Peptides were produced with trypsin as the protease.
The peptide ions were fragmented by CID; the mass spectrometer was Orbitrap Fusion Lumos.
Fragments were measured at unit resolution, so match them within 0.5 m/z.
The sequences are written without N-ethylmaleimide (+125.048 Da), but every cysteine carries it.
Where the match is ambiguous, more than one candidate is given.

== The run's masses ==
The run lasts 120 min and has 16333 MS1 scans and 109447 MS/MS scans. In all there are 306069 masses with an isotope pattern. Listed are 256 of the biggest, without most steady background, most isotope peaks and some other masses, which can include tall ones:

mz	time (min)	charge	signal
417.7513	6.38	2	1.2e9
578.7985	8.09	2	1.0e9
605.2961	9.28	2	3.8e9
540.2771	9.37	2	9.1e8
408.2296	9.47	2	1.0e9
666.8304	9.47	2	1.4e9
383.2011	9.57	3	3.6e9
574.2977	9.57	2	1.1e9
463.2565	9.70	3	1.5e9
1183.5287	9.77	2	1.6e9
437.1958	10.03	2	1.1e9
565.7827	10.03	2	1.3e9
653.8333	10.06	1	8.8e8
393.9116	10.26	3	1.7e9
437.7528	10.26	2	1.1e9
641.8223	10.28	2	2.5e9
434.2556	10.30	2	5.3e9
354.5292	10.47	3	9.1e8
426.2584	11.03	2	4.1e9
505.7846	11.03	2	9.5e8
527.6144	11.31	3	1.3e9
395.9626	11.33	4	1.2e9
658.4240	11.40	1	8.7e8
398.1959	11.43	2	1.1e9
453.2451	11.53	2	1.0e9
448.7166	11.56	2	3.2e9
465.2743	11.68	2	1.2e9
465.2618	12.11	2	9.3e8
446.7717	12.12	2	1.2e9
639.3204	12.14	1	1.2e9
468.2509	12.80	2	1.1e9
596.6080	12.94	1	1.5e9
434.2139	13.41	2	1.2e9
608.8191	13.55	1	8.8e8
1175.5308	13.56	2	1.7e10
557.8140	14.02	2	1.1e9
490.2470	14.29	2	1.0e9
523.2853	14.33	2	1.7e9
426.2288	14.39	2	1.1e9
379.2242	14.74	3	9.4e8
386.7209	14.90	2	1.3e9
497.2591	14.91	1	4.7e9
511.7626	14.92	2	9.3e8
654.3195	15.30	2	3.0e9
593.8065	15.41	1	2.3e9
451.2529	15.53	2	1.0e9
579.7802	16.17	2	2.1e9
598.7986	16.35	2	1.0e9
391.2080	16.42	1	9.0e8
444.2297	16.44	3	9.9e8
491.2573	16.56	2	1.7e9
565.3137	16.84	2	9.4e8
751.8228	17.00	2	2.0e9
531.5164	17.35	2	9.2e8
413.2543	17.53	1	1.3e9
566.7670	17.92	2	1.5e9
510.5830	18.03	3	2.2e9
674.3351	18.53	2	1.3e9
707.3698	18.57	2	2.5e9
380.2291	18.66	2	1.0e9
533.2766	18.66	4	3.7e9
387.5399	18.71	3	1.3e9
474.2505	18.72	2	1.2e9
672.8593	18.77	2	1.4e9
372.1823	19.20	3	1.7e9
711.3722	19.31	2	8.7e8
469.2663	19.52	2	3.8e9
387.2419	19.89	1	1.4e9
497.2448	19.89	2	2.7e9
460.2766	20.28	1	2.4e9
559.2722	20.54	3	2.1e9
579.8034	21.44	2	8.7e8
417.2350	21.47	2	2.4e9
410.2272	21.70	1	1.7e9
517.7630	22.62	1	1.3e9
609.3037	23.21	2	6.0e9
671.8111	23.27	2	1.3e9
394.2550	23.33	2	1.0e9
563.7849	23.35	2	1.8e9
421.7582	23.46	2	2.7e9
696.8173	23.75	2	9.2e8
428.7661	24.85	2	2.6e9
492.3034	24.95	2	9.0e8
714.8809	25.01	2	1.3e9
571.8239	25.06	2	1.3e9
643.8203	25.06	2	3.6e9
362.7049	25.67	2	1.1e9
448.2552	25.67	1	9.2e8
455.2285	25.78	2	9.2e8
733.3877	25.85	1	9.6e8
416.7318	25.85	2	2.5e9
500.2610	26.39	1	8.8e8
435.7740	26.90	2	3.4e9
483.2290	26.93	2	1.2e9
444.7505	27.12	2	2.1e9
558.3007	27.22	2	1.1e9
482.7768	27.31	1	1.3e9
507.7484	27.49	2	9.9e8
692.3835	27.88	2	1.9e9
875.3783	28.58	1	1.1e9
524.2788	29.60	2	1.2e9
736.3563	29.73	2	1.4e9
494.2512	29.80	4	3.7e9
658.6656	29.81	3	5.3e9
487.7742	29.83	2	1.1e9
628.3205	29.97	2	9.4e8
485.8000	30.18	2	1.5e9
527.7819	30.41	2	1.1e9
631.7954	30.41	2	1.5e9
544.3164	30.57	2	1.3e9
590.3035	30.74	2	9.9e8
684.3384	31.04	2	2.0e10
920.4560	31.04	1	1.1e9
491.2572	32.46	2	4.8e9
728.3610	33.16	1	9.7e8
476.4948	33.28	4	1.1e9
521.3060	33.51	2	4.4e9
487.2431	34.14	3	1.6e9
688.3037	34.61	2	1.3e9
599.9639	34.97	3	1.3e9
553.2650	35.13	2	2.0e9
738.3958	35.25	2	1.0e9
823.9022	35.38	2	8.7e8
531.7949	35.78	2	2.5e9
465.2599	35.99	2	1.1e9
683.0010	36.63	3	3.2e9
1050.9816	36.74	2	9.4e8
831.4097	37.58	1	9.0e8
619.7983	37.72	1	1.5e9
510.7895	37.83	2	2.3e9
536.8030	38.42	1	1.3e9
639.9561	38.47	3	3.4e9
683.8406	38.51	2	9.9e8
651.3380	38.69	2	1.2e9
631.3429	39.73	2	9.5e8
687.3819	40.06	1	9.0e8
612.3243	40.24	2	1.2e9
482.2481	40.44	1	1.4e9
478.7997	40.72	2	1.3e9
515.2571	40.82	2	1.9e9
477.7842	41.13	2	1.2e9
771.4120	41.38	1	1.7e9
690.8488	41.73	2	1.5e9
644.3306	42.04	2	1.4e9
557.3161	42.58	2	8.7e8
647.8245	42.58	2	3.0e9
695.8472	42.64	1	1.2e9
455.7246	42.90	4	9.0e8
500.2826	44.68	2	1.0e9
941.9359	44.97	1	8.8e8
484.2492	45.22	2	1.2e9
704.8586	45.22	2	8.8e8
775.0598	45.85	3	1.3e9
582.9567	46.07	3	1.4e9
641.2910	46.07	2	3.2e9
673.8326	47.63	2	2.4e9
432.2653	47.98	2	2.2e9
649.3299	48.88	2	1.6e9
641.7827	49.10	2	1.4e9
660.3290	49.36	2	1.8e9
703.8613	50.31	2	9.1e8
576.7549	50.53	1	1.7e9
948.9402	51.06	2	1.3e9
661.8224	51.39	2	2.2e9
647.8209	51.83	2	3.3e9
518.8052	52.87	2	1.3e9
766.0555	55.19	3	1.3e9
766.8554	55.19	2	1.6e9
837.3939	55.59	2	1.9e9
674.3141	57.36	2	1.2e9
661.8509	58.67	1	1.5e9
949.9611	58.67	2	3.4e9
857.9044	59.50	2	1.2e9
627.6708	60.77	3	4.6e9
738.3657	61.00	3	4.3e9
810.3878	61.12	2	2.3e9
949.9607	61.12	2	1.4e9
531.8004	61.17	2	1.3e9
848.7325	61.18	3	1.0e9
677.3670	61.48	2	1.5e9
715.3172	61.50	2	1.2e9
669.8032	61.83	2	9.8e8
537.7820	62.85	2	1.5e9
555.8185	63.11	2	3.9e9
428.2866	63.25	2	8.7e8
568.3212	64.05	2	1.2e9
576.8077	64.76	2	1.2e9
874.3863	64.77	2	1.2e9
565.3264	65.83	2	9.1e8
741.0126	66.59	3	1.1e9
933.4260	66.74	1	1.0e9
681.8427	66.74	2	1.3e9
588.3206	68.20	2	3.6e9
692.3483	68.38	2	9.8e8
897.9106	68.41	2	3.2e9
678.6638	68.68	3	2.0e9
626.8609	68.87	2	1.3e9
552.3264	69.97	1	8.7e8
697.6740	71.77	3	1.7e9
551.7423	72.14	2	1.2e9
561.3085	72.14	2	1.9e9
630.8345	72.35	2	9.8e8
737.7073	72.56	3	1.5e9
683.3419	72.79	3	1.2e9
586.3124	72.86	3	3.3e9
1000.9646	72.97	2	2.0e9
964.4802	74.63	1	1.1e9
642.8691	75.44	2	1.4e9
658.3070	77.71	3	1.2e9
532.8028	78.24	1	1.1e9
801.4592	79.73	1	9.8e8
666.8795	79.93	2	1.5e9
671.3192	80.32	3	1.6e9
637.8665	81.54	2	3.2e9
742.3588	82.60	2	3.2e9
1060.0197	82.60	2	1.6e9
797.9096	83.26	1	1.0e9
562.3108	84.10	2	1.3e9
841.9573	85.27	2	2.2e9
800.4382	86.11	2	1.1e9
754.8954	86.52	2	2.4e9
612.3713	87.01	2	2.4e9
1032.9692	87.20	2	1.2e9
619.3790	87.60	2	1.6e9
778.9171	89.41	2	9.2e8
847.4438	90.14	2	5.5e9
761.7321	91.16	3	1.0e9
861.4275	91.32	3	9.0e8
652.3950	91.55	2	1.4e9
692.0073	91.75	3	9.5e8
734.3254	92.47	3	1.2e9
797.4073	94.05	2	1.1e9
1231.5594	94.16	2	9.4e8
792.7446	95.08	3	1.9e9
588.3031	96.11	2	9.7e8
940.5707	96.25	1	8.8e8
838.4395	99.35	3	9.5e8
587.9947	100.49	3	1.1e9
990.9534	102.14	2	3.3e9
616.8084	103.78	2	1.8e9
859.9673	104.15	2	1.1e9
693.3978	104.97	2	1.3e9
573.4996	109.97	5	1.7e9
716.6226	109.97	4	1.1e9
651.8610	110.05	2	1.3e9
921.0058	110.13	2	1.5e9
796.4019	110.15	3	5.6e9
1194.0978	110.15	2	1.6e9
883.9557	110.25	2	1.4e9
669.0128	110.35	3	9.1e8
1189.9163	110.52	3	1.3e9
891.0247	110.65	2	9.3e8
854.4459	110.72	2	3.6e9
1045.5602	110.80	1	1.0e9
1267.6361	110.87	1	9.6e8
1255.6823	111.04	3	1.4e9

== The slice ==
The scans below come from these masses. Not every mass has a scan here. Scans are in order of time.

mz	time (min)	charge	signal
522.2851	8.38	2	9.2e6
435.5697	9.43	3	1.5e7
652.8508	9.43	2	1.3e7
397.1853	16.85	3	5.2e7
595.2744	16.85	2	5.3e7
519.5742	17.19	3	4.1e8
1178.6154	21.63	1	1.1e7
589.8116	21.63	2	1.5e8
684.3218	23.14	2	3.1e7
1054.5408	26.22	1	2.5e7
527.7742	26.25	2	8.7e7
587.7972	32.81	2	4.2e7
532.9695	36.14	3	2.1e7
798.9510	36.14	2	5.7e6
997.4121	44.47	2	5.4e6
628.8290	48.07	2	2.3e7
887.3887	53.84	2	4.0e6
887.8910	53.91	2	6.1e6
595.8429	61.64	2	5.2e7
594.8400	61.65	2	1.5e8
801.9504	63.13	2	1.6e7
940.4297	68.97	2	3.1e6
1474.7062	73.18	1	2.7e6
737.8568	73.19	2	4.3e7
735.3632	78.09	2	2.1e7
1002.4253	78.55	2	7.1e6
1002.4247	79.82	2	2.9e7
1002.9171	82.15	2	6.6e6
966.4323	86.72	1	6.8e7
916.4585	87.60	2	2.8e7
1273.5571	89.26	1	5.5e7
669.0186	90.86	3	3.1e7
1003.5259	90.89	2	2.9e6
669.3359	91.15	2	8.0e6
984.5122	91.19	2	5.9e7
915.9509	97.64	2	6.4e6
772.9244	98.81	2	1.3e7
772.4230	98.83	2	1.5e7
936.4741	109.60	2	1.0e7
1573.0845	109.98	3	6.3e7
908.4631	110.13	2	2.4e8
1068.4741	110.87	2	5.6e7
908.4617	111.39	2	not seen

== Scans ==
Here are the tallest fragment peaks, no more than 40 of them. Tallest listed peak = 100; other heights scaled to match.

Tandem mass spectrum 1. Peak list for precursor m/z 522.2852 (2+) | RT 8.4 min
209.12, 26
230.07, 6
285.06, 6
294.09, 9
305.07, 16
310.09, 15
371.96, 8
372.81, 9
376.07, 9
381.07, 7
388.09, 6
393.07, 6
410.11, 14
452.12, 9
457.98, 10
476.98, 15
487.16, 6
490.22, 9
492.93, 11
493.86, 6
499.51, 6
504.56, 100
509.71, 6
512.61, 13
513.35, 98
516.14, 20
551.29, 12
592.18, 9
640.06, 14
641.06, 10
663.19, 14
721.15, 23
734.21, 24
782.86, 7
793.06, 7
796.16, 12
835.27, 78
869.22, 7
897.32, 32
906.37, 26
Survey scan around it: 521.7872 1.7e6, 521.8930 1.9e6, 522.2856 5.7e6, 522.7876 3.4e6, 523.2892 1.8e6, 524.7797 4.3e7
Ion assignments:
209.12: b(2)
305.07: b(3)-H2O
310.09: y(2)
381.07: y(3)
452.12: y(4)
492.93: b(5)
513.35: precursor-H2O++
551.29: y(5)
592.18: b(6)
663.19: b(7)
721.15: y(7)
734.21: b(8)
835.27: y(8)
869.22: a(9)
897.32: b(9)
906.37: y(9)
Interpretation: HANGIVAAYK
Confidence: 0.99

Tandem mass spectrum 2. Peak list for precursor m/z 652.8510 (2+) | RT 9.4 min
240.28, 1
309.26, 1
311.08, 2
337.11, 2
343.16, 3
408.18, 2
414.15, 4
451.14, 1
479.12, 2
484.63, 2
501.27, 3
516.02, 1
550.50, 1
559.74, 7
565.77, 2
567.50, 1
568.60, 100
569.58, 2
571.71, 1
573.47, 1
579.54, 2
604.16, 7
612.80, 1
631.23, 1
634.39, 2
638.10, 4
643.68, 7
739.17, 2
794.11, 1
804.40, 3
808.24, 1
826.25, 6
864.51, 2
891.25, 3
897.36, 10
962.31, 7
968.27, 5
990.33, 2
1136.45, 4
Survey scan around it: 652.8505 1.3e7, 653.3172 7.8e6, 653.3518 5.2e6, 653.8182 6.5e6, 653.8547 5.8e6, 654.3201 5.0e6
Ion assignments:
343.16: y(3)
414.15: y(4)
479.12: b(6)
484.63: y(10)++
501.27: y(5)
559.74: y(12)-H2O++
568.60: y(12)++
604.16: y(13)++
638.10: y(6)
643.68: precursor-H2O++
739.17: y(7)
804.40: b(9)
826.25: y(8)
891.25: b(10)
897.36: y(9)
962.31: b(11)
968.27: y(10)
1136.45: y(12)
Interpretation: PAPAAASTHSAPVK
Confidence: 0.99

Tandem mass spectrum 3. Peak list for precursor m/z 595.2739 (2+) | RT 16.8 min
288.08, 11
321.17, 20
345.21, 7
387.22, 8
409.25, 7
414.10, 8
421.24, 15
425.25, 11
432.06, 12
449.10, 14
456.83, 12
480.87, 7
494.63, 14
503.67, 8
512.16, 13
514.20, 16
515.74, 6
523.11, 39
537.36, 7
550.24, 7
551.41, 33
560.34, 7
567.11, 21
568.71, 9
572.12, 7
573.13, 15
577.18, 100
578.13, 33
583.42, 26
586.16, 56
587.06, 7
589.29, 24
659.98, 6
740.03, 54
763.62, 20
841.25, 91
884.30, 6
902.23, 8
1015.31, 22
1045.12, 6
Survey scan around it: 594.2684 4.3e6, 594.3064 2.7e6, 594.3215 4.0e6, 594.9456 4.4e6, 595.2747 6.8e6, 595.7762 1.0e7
Ion assignments:
288.08: y(2)
421.24: y(6)++
425.25: y(3)
432.06: b(5)-H2O
494.63: y(7)++
512.16: y(4)
514.20: y(8)-H2O++
523.11: y(8)++
551.41: y(9)++
586.16: precursor-H2O++
841.25: y(6)
884.30: b(8)-H2O
902.23: b(8)
1015.31: b(9)
Interpretation: SGGFTCSHLR
Confidence: 0.99

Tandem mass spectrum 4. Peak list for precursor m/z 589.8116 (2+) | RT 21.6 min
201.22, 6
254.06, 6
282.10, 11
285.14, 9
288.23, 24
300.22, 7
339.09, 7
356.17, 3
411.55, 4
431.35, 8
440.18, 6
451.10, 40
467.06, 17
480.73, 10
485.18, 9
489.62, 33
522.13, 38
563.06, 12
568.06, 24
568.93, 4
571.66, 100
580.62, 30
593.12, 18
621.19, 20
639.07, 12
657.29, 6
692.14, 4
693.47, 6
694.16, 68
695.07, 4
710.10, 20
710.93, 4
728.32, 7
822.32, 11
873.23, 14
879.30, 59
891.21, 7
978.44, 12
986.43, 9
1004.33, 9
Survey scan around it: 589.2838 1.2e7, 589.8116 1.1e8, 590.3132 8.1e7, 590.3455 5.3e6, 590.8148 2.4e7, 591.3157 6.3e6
Ion assignments:
282.10: b(3)-H2O
339.09: b(4)-H2O
411.55: y(7)++
440.18: y(8)++
451.10: y(3)
467.06: b(5)-H2O
480.73: y(9)-H2O++
485.18: b(5)
489.62: y(9)++
522.13: y(4)
568.06: b(6)-H2O
568.93: b(6)-H2O isotope
580.62: precursor-H2O++
593.12: y(5)
639.07: b(7)-H2O
657.29: b(7)
694.16: y(6)
695.07: y(6) isotope
710.10: b(8)-H2O
710.93: b(8)-H2O isotope
728.32: b(8)
822.32: y(7)
873.23: b(9)-H2O
879.30: y(8)
891.21: b(9)
978.44: y(9)
986.43: b(10)-H2O
1004.33: b(10)
Interpretation: EAVGQTAAYIR
Confidence: 0.99

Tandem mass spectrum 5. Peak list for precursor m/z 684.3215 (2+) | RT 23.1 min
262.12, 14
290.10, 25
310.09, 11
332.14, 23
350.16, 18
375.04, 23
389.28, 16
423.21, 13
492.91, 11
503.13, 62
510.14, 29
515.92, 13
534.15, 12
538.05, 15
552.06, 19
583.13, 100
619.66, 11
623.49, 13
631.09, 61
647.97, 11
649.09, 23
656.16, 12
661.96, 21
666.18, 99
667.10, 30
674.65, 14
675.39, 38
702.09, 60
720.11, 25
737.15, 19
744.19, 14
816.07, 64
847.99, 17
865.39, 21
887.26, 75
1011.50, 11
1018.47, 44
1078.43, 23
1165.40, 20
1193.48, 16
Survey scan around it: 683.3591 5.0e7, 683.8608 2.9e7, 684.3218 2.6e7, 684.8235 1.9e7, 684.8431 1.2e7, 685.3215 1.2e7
Ion assignments:
290.10: y(2)
332.14: b(3)-H2O
350.16: b(3)
389.28: y(3)
503.13: y(4)
534.15: b(5)-H2O
552.06: b(5)
583.13: y(10)++
631.09: y(5)
649.09: b(6)-NH3
666.18: b(6)
667.10: b(6) isotope
675.39: precursor-H2O++
702.09: y(6)
720.11: b(7)-NH3
737.15: b(7)
816.07: y(7)
865.39: b(8)
887.26: y(8)
1018.47: y(9)
1078.43: b(10)
1165.40: y(10)
1193.48: b(11)
Interpretation: TTFMANAQNVDR
Confidence: 0.99

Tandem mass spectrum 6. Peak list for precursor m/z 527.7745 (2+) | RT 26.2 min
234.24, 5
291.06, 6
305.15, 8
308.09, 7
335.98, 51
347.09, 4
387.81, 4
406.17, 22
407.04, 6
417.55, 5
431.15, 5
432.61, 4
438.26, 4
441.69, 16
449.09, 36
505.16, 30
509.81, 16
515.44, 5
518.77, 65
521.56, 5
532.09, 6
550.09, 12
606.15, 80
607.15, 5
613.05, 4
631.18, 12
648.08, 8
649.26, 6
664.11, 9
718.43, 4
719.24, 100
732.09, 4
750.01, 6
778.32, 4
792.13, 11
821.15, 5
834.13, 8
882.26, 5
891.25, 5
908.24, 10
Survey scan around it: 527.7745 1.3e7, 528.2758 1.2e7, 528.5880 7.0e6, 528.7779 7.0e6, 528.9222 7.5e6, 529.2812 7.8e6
Ion assignments:
305.15: y(3)
308.09: a(3)
335.98: b(3)
406.17: y(4)
407.04: y(4) isotope
431.15: b(4)-H2O
441.69: y(8)++
449.09: b(4)
505.16: y(5)
518.77: precursor-H2O++
532.09: b(5)-H2O
550.09: b(5)
606.15: y(6)
607.15: y(6) isotope
631.18: b(6)-H2O
719.24: y(7)
732.09: b(7)-H2O
821.15: b(8)
882.26: y(8)
908.24: b(9)
Interpretation: DGYLTVTASK
Confidence: 0.99

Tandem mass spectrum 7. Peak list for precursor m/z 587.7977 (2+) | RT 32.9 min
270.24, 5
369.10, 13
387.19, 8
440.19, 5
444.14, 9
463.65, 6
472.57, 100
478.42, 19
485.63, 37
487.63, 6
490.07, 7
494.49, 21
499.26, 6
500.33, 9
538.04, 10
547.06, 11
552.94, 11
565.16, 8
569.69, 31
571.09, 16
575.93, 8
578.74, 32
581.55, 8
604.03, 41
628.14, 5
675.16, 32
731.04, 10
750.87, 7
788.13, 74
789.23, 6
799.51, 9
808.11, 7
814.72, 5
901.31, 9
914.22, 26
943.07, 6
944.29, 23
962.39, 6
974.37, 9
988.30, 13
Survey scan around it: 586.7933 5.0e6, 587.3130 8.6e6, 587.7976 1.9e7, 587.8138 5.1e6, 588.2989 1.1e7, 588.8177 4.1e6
Ion assignments:
369.10: b(4)-H2O
387.19: b(4)
444.14: y(8)++
487.63: y(9)++
490.07: y(3)
500.33: b(5)
547.06: y(4)
571.09: b(6)
578.74: precursor-H2O++
604.03: y(5)
628.14: b(7)
675.16: y(6)
788.13: y(7)
789.23: y(7) isotope
974.37: y(9)
Interpretation: ISSVLAGGSCR
Confidence: 0.99

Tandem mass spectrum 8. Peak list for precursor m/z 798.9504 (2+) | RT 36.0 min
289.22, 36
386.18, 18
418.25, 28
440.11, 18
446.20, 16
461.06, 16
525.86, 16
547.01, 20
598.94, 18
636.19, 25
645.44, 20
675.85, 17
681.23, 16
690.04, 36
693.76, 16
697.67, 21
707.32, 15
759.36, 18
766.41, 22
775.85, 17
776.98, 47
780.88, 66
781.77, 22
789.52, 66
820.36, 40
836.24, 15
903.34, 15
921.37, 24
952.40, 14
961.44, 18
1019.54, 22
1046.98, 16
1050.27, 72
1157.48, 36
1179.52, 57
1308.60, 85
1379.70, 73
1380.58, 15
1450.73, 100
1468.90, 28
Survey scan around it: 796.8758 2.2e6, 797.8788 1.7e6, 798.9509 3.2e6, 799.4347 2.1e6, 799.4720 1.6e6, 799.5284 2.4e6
Ion assignments:
289.22: y(3)
418.25: y(4)
440.11: b(4)
461.06: b(9)++
525.86: b(10)++
547.01: y(5)
636.19: b(6)
707.32: b(7)
776.98: y(7)
789.52: precursor-H2O++
820.36: b(8)
903.34: b(9)-H2O
921.37: b(9)
961.44: y(9)
1050.27: b(10)
1157.48: y(11)
1179.52: b(11)
1308.60: b(12)
1379.70: b(13)
1380.58: b(13) isotope
1450.73: b(14)
Interpretation: AVIRPVALTEEEAAK
Confidence: 0.99

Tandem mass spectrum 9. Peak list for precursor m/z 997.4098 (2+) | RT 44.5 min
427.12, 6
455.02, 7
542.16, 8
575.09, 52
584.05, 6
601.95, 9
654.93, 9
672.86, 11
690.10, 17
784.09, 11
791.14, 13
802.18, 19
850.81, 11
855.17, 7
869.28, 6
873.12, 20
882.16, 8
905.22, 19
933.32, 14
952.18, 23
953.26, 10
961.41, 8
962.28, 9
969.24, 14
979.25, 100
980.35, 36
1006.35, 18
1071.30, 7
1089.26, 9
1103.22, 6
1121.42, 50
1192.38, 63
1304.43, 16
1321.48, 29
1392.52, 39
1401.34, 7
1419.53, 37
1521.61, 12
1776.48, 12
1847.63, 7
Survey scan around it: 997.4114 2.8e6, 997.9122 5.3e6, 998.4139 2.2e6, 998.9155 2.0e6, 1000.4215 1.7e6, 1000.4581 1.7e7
Ion assignments:
455.02: b(4)-H2O
575.09: y(5)
584.05: b(5)-H2O
601.95: b(5)
654.93: b(6)-H2O
672.86: b(6)
690.10: y(6)
784.09: b(7)-H2O
791.14: y(7)
802.18: b(7)
855.17: b(8)-H2O
873.12: b(8)
905.22: y(8)
933.32: y(17)++
1006.35: y(9)
1071.30: b(10)-H2O
1089.26: b(10)
1103.22: y(10)-H2O
1121.42: y(10)
1192.38: y(11)
1304.43: b(12)
1321.48: y(12)
1392.52: y(13)
1401.34: b(13)-H2O
1419.53: b(13)
1521.61: y(14)
1776.48: b(16)
Interpretation: EDDLEAEADTNTDPMEAK
Confidence: 0.99

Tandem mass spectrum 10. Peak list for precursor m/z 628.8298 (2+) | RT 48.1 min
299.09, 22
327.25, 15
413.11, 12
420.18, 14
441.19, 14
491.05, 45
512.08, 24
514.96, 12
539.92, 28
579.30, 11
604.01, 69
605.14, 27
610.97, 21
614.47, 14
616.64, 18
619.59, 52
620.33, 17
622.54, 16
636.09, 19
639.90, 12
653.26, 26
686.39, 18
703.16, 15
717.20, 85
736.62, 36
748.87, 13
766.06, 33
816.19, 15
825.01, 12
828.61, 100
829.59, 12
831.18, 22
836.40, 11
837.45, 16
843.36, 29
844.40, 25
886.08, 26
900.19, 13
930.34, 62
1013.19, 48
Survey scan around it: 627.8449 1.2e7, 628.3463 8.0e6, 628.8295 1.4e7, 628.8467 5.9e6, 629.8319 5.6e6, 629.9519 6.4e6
Ion assignments:
299.09: a(2)
413.11: a(3)
420.18: y(4)
441.19: b(3)
491.05: y(5)
512.08: a(4)
539.92: b(4)
604.01: y(6)
605.14: y(6) isotope
619.59: precursor-H2O++
636.09: b(5)-NH3
653.26: b(5)
717.20: y(7)
766.06: b(6)
816.19: y(8)
837.45: b(7)
930.34: y(9)
Interpretation: YYNVLLAESGK
Confidence: 0.99

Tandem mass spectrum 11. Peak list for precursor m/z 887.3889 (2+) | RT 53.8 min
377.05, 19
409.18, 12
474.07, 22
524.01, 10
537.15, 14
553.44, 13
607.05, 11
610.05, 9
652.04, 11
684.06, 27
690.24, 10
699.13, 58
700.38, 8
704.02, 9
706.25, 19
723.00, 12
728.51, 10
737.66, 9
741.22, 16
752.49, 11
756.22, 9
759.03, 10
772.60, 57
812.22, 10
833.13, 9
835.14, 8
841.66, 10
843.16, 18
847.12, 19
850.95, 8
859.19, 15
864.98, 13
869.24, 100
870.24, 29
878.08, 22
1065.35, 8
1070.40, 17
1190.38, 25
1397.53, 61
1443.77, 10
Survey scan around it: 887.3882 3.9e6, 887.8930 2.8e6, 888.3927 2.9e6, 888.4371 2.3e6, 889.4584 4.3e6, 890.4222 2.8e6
Ion assignments:
377.05: b(3)
409.18: y(3)
474.07: b(4)
537.15: y(4)
690.24: y(11)-H2O++
699.13: y(11)++
772.60: y(12)++
812.22: y(6)
833.13: b(7)
1070.40: y(8)
1397.53: y(11)
Interpretation: NDFPTEEEQFQAYR
Confidence: 0.99

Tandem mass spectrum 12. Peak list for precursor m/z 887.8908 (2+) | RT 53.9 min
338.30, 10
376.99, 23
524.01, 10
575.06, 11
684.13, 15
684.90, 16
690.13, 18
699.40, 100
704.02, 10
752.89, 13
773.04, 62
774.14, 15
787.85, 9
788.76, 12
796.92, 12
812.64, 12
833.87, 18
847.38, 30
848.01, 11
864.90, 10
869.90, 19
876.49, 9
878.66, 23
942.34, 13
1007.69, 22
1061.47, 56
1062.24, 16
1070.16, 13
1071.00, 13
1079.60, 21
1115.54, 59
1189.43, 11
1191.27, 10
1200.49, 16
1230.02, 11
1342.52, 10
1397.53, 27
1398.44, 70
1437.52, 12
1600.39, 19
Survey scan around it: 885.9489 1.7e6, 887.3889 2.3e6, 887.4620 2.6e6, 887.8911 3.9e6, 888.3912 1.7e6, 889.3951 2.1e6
Ion assignments:
376.99: b(3)
575.06: b(5)
684.13: y(5)
699.40: y(11)++
704.02: b(6)
773.04: y(12)++
1070.16: y(8)
1397.53: y(11)
Interpretation: NDFPTEEEQFQAYR selected as M+1
Confidence: 0.99

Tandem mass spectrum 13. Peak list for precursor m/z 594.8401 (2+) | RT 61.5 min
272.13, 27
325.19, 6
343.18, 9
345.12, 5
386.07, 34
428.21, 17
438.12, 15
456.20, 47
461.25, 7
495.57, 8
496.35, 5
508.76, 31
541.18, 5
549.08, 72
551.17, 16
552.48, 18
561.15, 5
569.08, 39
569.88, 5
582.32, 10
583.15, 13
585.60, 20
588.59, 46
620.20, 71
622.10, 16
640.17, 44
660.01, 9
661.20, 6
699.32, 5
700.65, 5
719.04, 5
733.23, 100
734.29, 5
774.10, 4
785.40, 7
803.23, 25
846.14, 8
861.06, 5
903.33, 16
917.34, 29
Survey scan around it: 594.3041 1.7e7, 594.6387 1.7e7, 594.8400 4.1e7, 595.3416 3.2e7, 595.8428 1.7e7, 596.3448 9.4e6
Ion assignments:
272.13: y(2)
325.19: b(4)-H2O
343.18: b(4)
386.07: y(3)
428.21: a(5)
438.12: b(5)-H2O
456.20: b(5)
508.76: y(9)++
541.18: a(6)
549.08: y(4)
551.17: b(6)-H2O
569.08: b(6)
585.60: precursor-H2O++
620.20: y(5)
622.10: b(7)-H2O
640.17: b(7)
733.23: y(6)
734.29: y(6) isotope
785.40: b(8)-H2O
803.23: b(8)
846.14: y(7)
903.33: y(8)
917.34: b(9)
Interpretation: TALGILAYNPR
Confidence: 0.99

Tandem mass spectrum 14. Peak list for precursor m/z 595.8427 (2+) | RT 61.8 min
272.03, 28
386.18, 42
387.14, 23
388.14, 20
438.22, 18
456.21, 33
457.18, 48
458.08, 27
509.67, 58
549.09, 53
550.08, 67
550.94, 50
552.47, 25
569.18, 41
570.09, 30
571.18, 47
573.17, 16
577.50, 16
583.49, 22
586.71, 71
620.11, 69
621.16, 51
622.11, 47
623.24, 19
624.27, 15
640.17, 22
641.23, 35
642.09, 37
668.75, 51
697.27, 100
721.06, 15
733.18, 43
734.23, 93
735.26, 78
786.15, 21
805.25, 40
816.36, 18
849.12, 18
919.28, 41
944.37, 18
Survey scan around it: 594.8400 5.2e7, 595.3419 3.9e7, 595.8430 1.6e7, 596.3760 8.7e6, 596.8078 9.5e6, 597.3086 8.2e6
Ion assignments:
272.03: y(2)
386.18: y(3)
456.21: b(5)
549.09: y(4)
569.18: b(6)
620.11: y(5)
640.17: b(7)
733.18: y(6)
Interpretation: TALGILAYNPR selected as M+2
Confidence: 0.99

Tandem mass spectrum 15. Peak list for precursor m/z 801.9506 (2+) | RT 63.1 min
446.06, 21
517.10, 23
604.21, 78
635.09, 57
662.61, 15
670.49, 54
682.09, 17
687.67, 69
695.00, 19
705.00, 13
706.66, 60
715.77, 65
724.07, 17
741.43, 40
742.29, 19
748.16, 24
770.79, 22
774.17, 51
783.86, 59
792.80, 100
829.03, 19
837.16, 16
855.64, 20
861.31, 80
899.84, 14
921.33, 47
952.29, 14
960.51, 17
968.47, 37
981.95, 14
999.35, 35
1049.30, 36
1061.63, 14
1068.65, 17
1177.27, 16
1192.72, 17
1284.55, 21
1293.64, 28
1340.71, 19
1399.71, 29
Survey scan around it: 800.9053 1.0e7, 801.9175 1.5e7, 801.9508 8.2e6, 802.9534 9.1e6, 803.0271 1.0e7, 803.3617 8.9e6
Ion assignments:
635.09: y(7)
724.07: b(7)-H2O
748.16: y(8)
792.80: precursor-H2O++
861.31: y(9)
960.51: y(10)
968.47: b(9)
1061.63: y(11)
1284.55: b(13)
Interpretation: VIEAETVIISTGATAK
Confidence: 0.90

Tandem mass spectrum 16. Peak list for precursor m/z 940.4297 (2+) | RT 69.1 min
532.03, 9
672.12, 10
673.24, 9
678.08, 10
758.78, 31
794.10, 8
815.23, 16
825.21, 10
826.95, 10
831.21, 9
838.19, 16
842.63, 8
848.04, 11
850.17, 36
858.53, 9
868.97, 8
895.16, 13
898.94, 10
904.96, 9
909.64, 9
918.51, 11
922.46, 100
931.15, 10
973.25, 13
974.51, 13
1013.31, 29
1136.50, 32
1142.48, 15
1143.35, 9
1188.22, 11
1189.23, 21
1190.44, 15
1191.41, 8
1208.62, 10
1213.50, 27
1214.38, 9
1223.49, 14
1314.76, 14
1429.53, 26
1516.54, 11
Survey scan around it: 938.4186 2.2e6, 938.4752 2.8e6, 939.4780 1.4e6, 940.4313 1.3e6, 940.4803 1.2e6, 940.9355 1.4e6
Ion assignments:
678.08: y(6)
758.78: y(14)++
815.23: y(15)++
850.17: y(8)
931.15: precursor-H2O++
1013.31: y(9) or b(9)-NH3
1142.48: y(10)
1143.35: y(10) isotope
1213.50: y(11)
1214.38: y(11) isotope
1429.53: y(13)
1516.54: y(14)
Interpretation: YSISN(deam)TAEYGDYITGPK
Confidence: 0.98

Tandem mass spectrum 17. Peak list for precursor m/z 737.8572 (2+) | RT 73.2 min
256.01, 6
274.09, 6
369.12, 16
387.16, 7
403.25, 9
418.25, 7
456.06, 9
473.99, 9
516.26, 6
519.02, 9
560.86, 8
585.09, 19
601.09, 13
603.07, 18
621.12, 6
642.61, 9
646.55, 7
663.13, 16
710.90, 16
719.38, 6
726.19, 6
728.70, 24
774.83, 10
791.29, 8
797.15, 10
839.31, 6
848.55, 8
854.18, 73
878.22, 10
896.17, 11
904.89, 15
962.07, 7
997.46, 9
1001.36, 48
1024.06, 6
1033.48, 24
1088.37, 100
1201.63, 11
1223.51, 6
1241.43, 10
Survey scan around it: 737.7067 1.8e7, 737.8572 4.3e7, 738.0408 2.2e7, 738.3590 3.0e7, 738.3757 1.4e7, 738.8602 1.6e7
Ion assignments:
256.01: b(3)-H2O
274.09: b(3)
369.12: b(4)-H2O
387.16: b(4)
418.25: y(4)
456.06: b(5)-H2O
473.99: b(5)
519.02: y(5)
601.09: y(11)++
603.07: b(6)-H2O
621.12: b(6)
642.61: y(12)-H2O++
728.70: precursor-H2O++
797.15: y(7)
854.18: y(8)
1001.36: y(9)
1088.37: y(10)
1201.63: y(11)
1223.51: b(12)-H2O
1241.43: b(12)
Interpretation: DGTISFGDYTLASK
Confidence: 0.99

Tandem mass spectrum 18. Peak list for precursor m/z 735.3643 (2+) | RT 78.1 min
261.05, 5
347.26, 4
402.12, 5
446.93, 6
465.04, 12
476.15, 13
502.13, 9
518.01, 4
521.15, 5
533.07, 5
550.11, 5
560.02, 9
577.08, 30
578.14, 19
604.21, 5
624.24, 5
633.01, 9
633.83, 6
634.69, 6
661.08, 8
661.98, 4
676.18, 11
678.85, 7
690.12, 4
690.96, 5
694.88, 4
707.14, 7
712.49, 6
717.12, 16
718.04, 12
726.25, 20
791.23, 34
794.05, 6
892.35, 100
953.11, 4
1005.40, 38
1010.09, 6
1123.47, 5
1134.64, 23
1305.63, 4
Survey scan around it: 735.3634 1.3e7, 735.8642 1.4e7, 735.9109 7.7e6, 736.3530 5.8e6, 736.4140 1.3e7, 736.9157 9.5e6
Ion assignments:
347.26: y(3)
465.04: b(4)
476.15: y(4)
550.11: a(5)
560.02: b(5)-H2O or y(5)-NH3
577.08: y(5)
624.24: y(11)-H2O++
633.01: y(11)++
661.08: b(6)-H2O
661.98: b(6)-H2O isotope
676.18: y(6)
726.25: precursor-H2O++
791.23: y(7)
794.05: b(7)
892.35: y(8)
1005.40: y(9)
1123.47: b(10)
1134.64: y(10)
Interpretation: FGMELTDVTETVK
Confidence: 0.99

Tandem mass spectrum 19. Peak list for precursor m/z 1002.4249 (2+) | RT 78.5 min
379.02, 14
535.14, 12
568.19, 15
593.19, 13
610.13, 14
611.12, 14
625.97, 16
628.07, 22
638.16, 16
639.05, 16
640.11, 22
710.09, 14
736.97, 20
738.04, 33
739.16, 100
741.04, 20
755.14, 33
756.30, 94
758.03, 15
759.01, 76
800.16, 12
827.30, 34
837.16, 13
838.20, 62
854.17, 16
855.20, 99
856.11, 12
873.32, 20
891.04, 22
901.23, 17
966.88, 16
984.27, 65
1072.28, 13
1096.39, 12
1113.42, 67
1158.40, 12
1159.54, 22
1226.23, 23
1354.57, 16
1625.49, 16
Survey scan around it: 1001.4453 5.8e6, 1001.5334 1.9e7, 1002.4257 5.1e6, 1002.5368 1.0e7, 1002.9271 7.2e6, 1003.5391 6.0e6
Ion assignments:
379.02: y(3)
535.14: y(5)
827.30: y(7)
873.32: b(6)-H2O
1096.39: y(10)-NH3
1113.42: y(10)
1354.57: y(12)
1625.49: b(13)
Interpretation: ECYEQINGDYEGVFGR
Confidence: 0.90

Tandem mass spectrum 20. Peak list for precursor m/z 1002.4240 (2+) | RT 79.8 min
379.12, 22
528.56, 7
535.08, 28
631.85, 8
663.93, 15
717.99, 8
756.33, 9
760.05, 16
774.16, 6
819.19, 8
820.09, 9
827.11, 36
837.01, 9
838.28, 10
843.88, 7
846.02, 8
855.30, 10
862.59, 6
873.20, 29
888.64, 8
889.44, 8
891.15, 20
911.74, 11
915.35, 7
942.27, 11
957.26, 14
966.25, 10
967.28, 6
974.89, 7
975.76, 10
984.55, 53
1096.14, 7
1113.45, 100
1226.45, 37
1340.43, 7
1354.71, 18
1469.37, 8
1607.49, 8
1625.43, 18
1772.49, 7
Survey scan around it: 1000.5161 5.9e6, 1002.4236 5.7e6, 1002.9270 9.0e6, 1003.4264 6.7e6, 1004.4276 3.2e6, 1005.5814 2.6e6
Same precursor as scan 19. Recurring here: that scan's b(13), y(3), y(5), y(7), y(10) and y(12).
Ion assignments:
379.12: y(3)
535.08: y(5)
631.85: b(4)-H2O
663.93: y(6)
760.05: b(5)-H2O
827.11: y(7)
873.20: b(6)-H2O
891.15: b(6)
942.27: y(8)
1096.14: y(10)-NH3
1113.45: y(10)
1226.45: y(11)
1340.43: b(10)
1354.71: y(12)
1469.37: b(11)
1607.49: b(13)-H2O
1625.43: b(13)
1772.49: b(14)
Interpretation: ECYEQINGDYEGVFGR
Confidence: 0.99

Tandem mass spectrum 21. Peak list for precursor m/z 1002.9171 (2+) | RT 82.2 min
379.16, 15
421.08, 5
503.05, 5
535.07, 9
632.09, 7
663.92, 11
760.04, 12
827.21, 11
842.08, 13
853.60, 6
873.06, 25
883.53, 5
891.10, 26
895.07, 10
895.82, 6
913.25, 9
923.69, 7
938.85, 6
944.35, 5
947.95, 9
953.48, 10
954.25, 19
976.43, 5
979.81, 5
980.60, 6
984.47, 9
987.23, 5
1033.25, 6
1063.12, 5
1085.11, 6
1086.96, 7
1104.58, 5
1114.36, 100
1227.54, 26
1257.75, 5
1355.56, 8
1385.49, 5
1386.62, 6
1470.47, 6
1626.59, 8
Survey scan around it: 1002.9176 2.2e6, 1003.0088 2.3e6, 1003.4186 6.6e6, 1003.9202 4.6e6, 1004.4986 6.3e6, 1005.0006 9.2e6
Against scan 19, the neutral mass is about 0.98 Da heavier. Shared peaks include scan 19's y(3), y(5) and y(7).
Ion assignments:
379.16: y(3)
503.05: b(3)-H2O
535.07: y(5)
632.09: b(4)-H2O
760.04: b(5)-H2O
827.21: y(7)
873.06: b(6)-H2O
891.10: b(6)
1063.12: b(8)
1114.36: y(10)
1227.54: y(11)
1355.56: y(12)
1470.47: b(11)
1626.59: b(13)
Interpretation: ECYEQIN(deam)GDYEGVFGR
Confidence: 0.90

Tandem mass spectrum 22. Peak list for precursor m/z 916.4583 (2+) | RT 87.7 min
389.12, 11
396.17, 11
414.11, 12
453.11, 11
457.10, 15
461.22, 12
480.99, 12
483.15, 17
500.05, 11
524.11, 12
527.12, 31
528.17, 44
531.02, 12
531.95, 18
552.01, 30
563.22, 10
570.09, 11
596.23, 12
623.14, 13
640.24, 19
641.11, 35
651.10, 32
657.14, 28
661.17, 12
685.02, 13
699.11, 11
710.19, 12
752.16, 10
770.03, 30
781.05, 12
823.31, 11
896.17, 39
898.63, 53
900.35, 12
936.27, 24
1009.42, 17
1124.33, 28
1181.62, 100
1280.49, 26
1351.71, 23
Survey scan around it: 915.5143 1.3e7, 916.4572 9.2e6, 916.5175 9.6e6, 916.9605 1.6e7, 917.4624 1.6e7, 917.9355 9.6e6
Ion assignments:
453.11: a(4)
480.99: b(4)
524.11: a(5)
552.01: b(5)
563.22: y(5)
623.14: a(6)
641.11: y(12)++
651.10: b(6)
710.19: y(6)
781.05: y(7)
823.31: b(8)
896.17: y(8)
936.27: b(9)
1009.42: y(9)
1124.33: y(10)
1181.62: y(11)
1280.49: y(12)
1351.71: y(13)
Interpretation: AFYVAVGDIDAM(ox)TTTLK
Confidence: 0.99

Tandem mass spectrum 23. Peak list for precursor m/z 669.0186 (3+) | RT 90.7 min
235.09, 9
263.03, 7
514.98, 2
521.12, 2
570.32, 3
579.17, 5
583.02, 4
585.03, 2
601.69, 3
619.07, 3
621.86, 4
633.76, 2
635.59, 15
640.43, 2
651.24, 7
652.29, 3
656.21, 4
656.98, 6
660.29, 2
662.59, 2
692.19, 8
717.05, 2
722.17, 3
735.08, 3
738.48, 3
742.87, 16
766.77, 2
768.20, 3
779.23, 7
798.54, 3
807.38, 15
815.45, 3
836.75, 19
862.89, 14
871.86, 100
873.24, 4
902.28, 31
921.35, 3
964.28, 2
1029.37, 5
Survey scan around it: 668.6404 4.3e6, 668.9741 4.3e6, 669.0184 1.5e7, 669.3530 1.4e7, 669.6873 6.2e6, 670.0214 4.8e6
Ion assignments:
235.09: a(2)
263.03: b(2)
521.12: b(4)
635.59: y(11)++
692.19: y(12)++
735.08: b(6)
742.87: y(13)++
807.38: y(14)++
862.89: y(15)-H2O++
871.86: y(15)++
1029.37: y(9)
Interpretation: YVEETLIQPTFVFGHPK
Confidence: 0.99

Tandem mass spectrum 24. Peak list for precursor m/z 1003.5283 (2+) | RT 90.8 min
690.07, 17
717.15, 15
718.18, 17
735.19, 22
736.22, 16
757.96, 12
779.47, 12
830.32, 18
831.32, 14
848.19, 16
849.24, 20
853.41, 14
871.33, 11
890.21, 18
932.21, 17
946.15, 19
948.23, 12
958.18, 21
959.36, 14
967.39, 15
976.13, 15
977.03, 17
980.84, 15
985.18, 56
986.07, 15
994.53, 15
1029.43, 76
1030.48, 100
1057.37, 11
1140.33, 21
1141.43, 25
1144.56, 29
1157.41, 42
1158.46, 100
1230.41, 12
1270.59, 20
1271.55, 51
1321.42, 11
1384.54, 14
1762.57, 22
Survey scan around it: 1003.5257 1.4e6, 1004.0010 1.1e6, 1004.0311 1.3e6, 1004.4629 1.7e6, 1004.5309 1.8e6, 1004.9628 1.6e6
Ion assignments:
717.15: b(6)-H2O
735.19: b(6)
830.32: b(7)-H2O
848.19: b(7)
932.21: y(8)
958.18: b(8)-H2O
976.13: b(8)
1029.43: y(9)
1140.33: y(10)-NH3
1157.41: y(10)
1270.59: y(11)
1321.42: b(11)
Interpretation: YVEETLIQPTFVFGHPK selected as M+1
Confidence: 0.90

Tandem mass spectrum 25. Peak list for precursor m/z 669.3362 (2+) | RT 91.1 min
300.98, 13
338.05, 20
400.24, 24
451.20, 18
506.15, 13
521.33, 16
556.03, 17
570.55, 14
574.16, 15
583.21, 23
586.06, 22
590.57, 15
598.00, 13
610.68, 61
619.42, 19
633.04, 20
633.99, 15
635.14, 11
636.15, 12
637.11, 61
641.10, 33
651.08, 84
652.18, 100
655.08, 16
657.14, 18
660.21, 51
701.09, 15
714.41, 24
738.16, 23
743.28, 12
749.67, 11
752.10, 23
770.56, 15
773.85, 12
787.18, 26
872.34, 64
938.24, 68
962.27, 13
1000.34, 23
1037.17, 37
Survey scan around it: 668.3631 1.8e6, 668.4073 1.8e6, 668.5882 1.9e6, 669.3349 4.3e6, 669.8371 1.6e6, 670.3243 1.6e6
Ion assignments:
300.98: b(3)
338.05: y(2)
400.24: b(4)
451.20: y(3)
583.21: y(8)++
586.06: b(5)
637.11: y(4)
660.21: precursor-H2O++
701.09: b(6)
752.10: y(5)
938.24: y(6)
1000.34: b(8)
1037.17: y(7)
Interpretation: ATQVWDWLYR
Confidence: 0.99

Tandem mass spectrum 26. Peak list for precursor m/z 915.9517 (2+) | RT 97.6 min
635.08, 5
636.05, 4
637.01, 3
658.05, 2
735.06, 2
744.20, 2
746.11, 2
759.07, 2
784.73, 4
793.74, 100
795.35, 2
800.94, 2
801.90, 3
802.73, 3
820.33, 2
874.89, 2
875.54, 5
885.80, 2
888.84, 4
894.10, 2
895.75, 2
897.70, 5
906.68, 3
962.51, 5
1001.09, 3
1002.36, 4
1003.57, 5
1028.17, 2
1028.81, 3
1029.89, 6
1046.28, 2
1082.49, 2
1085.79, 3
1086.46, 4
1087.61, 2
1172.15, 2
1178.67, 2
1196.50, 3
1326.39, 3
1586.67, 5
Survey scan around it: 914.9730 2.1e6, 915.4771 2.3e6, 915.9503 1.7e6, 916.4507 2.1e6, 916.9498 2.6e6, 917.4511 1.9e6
Ion assignments:
793.74: y(14)++
875.54: y(8)
962.51: y(9)
1196.50: b(10)-NH3
1586.67: y(14)
Interpretation: MIPACDLSEQISLASK
Confidence: 0.90

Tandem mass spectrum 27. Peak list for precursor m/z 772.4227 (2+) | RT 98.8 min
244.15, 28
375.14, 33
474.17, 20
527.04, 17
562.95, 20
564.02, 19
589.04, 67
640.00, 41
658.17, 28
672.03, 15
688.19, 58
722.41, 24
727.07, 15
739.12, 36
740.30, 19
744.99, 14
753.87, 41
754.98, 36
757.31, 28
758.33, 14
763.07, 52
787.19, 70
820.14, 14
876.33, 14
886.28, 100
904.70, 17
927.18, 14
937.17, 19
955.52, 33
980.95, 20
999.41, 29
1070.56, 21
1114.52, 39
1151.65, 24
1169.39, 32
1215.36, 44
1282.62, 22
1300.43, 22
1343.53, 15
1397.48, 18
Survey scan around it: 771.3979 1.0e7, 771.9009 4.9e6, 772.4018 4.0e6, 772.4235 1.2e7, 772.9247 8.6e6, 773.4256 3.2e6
Ion assignments:
244.15: y(2)
375.14: y(3)
474.17: y(4)
527.04: b(6)-H2O
589.04: y(5)
658.17: b(7)
688.19: y(6)
757.31: b(8)
758.33: b(8) isotope
763.07: precursor-H2O++
787.19: y(7)
886.28: y(8)
937.17: b(10)-H2O
955.52: b(10)
999.41: y(9)
1070.56: b(11)
1114.52: y(10)
1151.65: b(12)-H2O
1169.39: b(12)
1215.36: y(11)
1282.62: b(13)-H2O
1300.43: b(13)
1343.53: y(13)
1397.48: b(14)
Interpretation: SLGATDIVVVDVMPK
Confidence: 0.99

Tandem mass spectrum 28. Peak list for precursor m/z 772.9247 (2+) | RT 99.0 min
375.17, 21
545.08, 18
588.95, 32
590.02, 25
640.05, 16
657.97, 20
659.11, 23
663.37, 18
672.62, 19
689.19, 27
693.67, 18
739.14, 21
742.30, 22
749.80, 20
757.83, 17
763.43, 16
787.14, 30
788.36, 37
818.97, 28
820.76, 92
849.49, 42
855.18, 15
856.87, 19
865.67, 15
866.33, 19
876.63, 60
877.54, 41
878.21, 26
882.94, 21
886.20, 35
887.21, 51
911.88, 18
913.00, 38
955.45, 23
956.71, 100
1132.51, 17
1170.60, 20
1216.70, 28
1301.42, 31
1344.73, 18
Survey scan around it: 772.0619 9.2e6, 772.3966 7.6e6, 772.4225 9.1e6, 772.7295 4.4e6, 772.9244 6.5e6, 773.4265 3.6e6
Ion assignments:
375.17: y(3)
545.08: b(6)
588.95: y(5)
640.05: b(7)-H2O
657.97: b(7)
739.14: b(8)-H2O
763.43: precursor-H2O++
787.14: y(7)
886.20: y(8)
955.45: b(10)
Interpretation: SLGATDIVVVDVMPK selected as M+1
Confidence: 0.75

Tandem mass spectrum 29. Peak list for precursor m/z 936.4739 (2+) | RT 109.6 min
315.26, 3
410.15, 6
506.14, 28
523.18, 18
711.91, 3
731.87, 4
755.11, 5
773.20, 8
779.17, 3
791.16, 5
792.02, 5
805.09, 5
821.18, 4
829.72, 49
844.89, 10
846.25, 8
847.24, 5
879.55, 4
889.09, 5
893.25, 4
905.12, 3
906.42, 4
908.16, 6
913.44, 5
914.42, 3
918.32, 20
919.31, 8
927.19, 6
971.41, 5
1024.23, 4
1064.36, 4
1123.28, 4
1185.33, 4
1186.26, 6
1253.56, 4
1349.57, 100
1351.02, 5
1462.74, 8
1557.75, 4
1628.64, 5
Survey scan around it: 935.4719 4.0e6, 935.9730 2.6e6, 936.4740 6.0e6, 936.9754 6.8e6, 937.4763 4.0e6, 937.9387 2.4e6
Ion assignments:
410.15: b(4)
506.14: b(5)-NH3
523.18: b(5)
731.87: y(11)++
779.17: y(5)
829.72: y(13)++
893.25: y(6)
1024.23: y(7)
1123.28: y(8)
1349.57: y(10)
1462.74: y(11)
Interpretation: VNPVIPEVMNQICYK
Confidence: 0.99

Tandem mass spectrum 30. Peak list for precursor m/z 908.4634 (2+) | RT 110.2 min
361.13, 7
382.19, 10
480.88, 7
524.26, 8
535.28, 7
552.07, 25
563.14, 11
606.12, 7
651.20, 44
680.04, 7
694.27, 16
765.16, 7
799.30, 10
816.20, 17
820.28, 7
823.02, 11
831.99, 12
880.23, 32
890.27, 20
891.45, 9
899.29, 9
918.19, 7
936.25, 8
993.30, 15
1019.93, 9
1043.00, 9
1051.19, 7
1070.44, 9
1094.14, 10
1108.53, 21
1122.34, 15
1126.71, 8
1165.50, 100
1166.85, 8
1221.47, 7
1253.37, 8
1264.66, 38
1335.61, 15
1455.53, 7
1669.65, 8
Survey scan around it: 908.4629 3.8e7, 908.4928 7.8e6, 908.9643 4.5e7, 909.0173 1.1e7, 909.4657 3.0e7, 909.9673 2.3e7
Compared with scan 22, this peptide measures about 15.99 Da lighter. Recurring here: that scan's b(4), b(5), b(6), b(8), b(9) and y(5). Moved by the same mass: scan 22's y(6) to 694.27, y(7) to 765.16, y(8) to 880.23, y(9) to 993.30, y(10) to 1108.53.
Ion assignments:
361.13: y(3)
382.19: b(3)
480.88: b(4)
524.26: a(5)
552.07: b(5)
563.14: y(5)
651.20: b(6)
680.04: a(7)
694.27: y(6)
765.16: y(7)
799.30: y(15)++
823.02: b(8)
880.23: y(8)
899.29: precursor-H2O++
918.19: b(9)-H2O
936.25: b(9)
993.30: y(9)
1051.19: b(10)
1108.53: y(10)
1122.34: b(11)
1165.50: y(11)
1253.37: b(12)
1264.66: y(12)
1335.61: y(13)
1455.53: b(14)
1669.65: b(16)
Interpretation: AFYVAVGDIDAMTTTLK
Confidence: 0.99

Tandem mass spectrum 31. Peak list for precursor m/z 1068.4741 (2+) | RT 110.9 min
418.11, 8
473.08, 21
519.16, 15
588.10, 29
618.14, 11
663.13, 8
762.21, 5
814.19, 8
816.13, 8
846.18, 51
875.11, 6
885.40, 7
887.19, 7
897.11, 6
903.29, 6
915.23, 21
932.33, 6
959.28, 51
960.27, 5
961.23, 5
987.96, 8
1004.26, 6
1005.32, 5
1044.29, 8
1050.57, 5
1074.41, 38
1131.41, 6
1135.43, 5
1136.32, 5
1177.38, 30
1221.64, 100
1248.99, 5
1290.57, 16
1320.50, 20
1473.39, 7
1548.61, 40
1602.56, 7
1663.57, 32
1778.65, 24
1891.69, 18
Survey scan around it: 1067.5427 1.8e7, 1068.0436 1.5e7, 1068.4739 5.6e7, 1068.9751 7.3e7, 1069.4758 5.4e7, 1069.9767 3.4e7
Ion assignments:
418.11: y(4)
473.08: b(4)
519.16: y(5)
588.10: b(5)
618.14: y(6)
816.13: b(6)
846.18: y(7)
887.19: a(7)
915.23: b(7)
959.28: y(8)
960.27: y(8) isotope
1044.29: b(8)-H2O
1074.41: y(9)
1177.38: b(9)
1221.64: y(10)
1290.57: b(10)
1320.50: y(11)
1548.61: y(12)
1663.57: y(13)
1778.65: y(14)
1891.69: y(15)
Interpretation: PFLDDCVFDLCVTGGER
Confidence: 0.99

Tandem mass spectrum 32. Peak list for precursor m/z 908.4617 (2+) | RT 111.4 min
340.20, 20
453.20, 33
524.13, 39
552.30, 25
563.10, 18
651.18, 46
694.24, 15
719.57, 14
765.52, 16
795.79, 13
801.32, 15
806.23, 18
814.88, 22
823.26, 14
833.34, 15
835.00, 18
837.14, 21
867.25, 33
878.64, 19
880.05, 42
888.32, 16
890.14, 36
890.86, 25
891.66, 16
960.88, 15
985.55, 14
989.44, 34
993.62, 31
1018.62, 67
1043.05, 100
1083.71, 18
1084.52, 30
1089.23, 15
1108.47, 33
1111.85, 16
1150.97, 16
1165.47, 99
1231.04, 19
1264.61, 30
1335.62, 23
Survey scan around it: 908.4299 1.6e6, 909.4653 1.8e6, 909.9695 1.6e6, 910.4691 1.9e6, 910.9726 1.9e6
The same precursor as scan 30. Recurring here: that scan's y(6), y(7), y(8), y(9), y(10), y(11), y(12) and y(13).
Ion assignments:
453.20: a(4)
524.13: a(5)
552.30: b(5)
563.10: y(5)
651.18: b(6)
694.24: y(6)
765.52: y(7)
823.26: b(8)
880.05: y(8)
993.62: y(9)
1108.47: y(10)
1165.47: y(11)
1264.61: y(12)
1335.62: y(13)
Interpretation: AFYVAVGDIDAMTTTLK
Confidence: 0.99

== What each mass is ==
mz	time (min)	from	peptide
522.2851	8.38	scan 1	HANGIVAAYK
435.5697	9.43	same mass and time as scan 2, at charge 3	PAPAAASTHSAPVK
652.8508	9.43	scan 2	PAPAAASTHSAPVK
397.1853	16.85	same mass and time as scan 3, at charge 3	SGGFTCSHLR
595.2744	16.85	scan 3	SGGFTCSHLR
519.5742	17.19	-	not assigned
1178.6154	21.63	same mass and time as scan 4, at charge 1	EAVGQTAAYIR
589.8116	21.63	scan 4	EAVGQTAAYIR
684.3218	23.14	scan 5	TTFMANAQNVDR
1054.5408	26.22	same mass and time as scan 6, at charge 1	DGYLTVTASK
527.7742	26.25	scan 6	DGYLTVTASK
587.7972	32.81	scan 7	ISSVLAGGSCR
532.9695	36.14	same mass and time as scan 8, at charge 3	AVIRPVALTEEEAAK
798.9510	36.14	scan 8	AVIRPVALTEEEAAK
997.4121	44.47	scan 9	EDDLEAEADTNTDPMEAK
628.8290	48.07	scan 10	YYNVLLAESGK
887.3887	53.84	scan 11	NDFPTEEEQFQAYR
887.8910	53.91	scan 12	NDFPTEEEQFQAYR selected as M+1
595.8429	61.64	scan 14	TALGILAYNPR selected as M+2
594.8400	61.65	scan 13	TALGILAYNPR
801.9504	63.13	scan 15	VIEAETVIISTGATAK
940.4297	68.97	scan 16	YSISN(deam)TAEYGDYITGPK
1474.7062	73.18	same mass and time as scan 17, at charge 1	DGTISFGDYTLASK
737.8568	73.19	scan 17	DGTISFGDYTLASK
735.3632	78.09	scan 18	FGMELTDVTETVK
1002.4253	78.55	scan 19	ECYEQINGDYEGVFGR
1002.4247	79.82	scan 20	ECYEQINGDYEGVFGR
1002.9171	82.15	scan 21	ECYEQIN(deam)GDYEGVFGR
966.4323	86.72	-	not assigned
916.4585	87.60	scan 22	AFYVAVGDIDAM(ox)TTTLK
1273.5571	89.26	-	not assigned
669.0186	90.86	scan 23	YVEETLIQPTFVFGHPK
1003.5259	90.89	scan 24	YVEETLIQPTFVFGHPK selected as M+1
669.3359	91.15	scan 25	ATQVWDWLYR
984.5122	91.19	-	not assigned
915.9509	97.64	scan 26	MIPACDLSEQISLASK
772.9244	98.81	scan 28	SLGATDIVVVDVMPK selected as M+1 (uncertain)
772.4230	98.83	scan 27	SLGATDIVVVDVMPK
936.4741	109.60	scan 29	VNPVIPEVMNQICYK
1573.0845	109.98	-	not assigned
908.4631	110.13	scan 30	AFYVAVGDIDAMTTTLK
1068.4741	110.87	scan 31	PFLDDCVFDLCVTGGER
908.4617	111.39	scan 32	AFYVAVGDIDAMTTTLK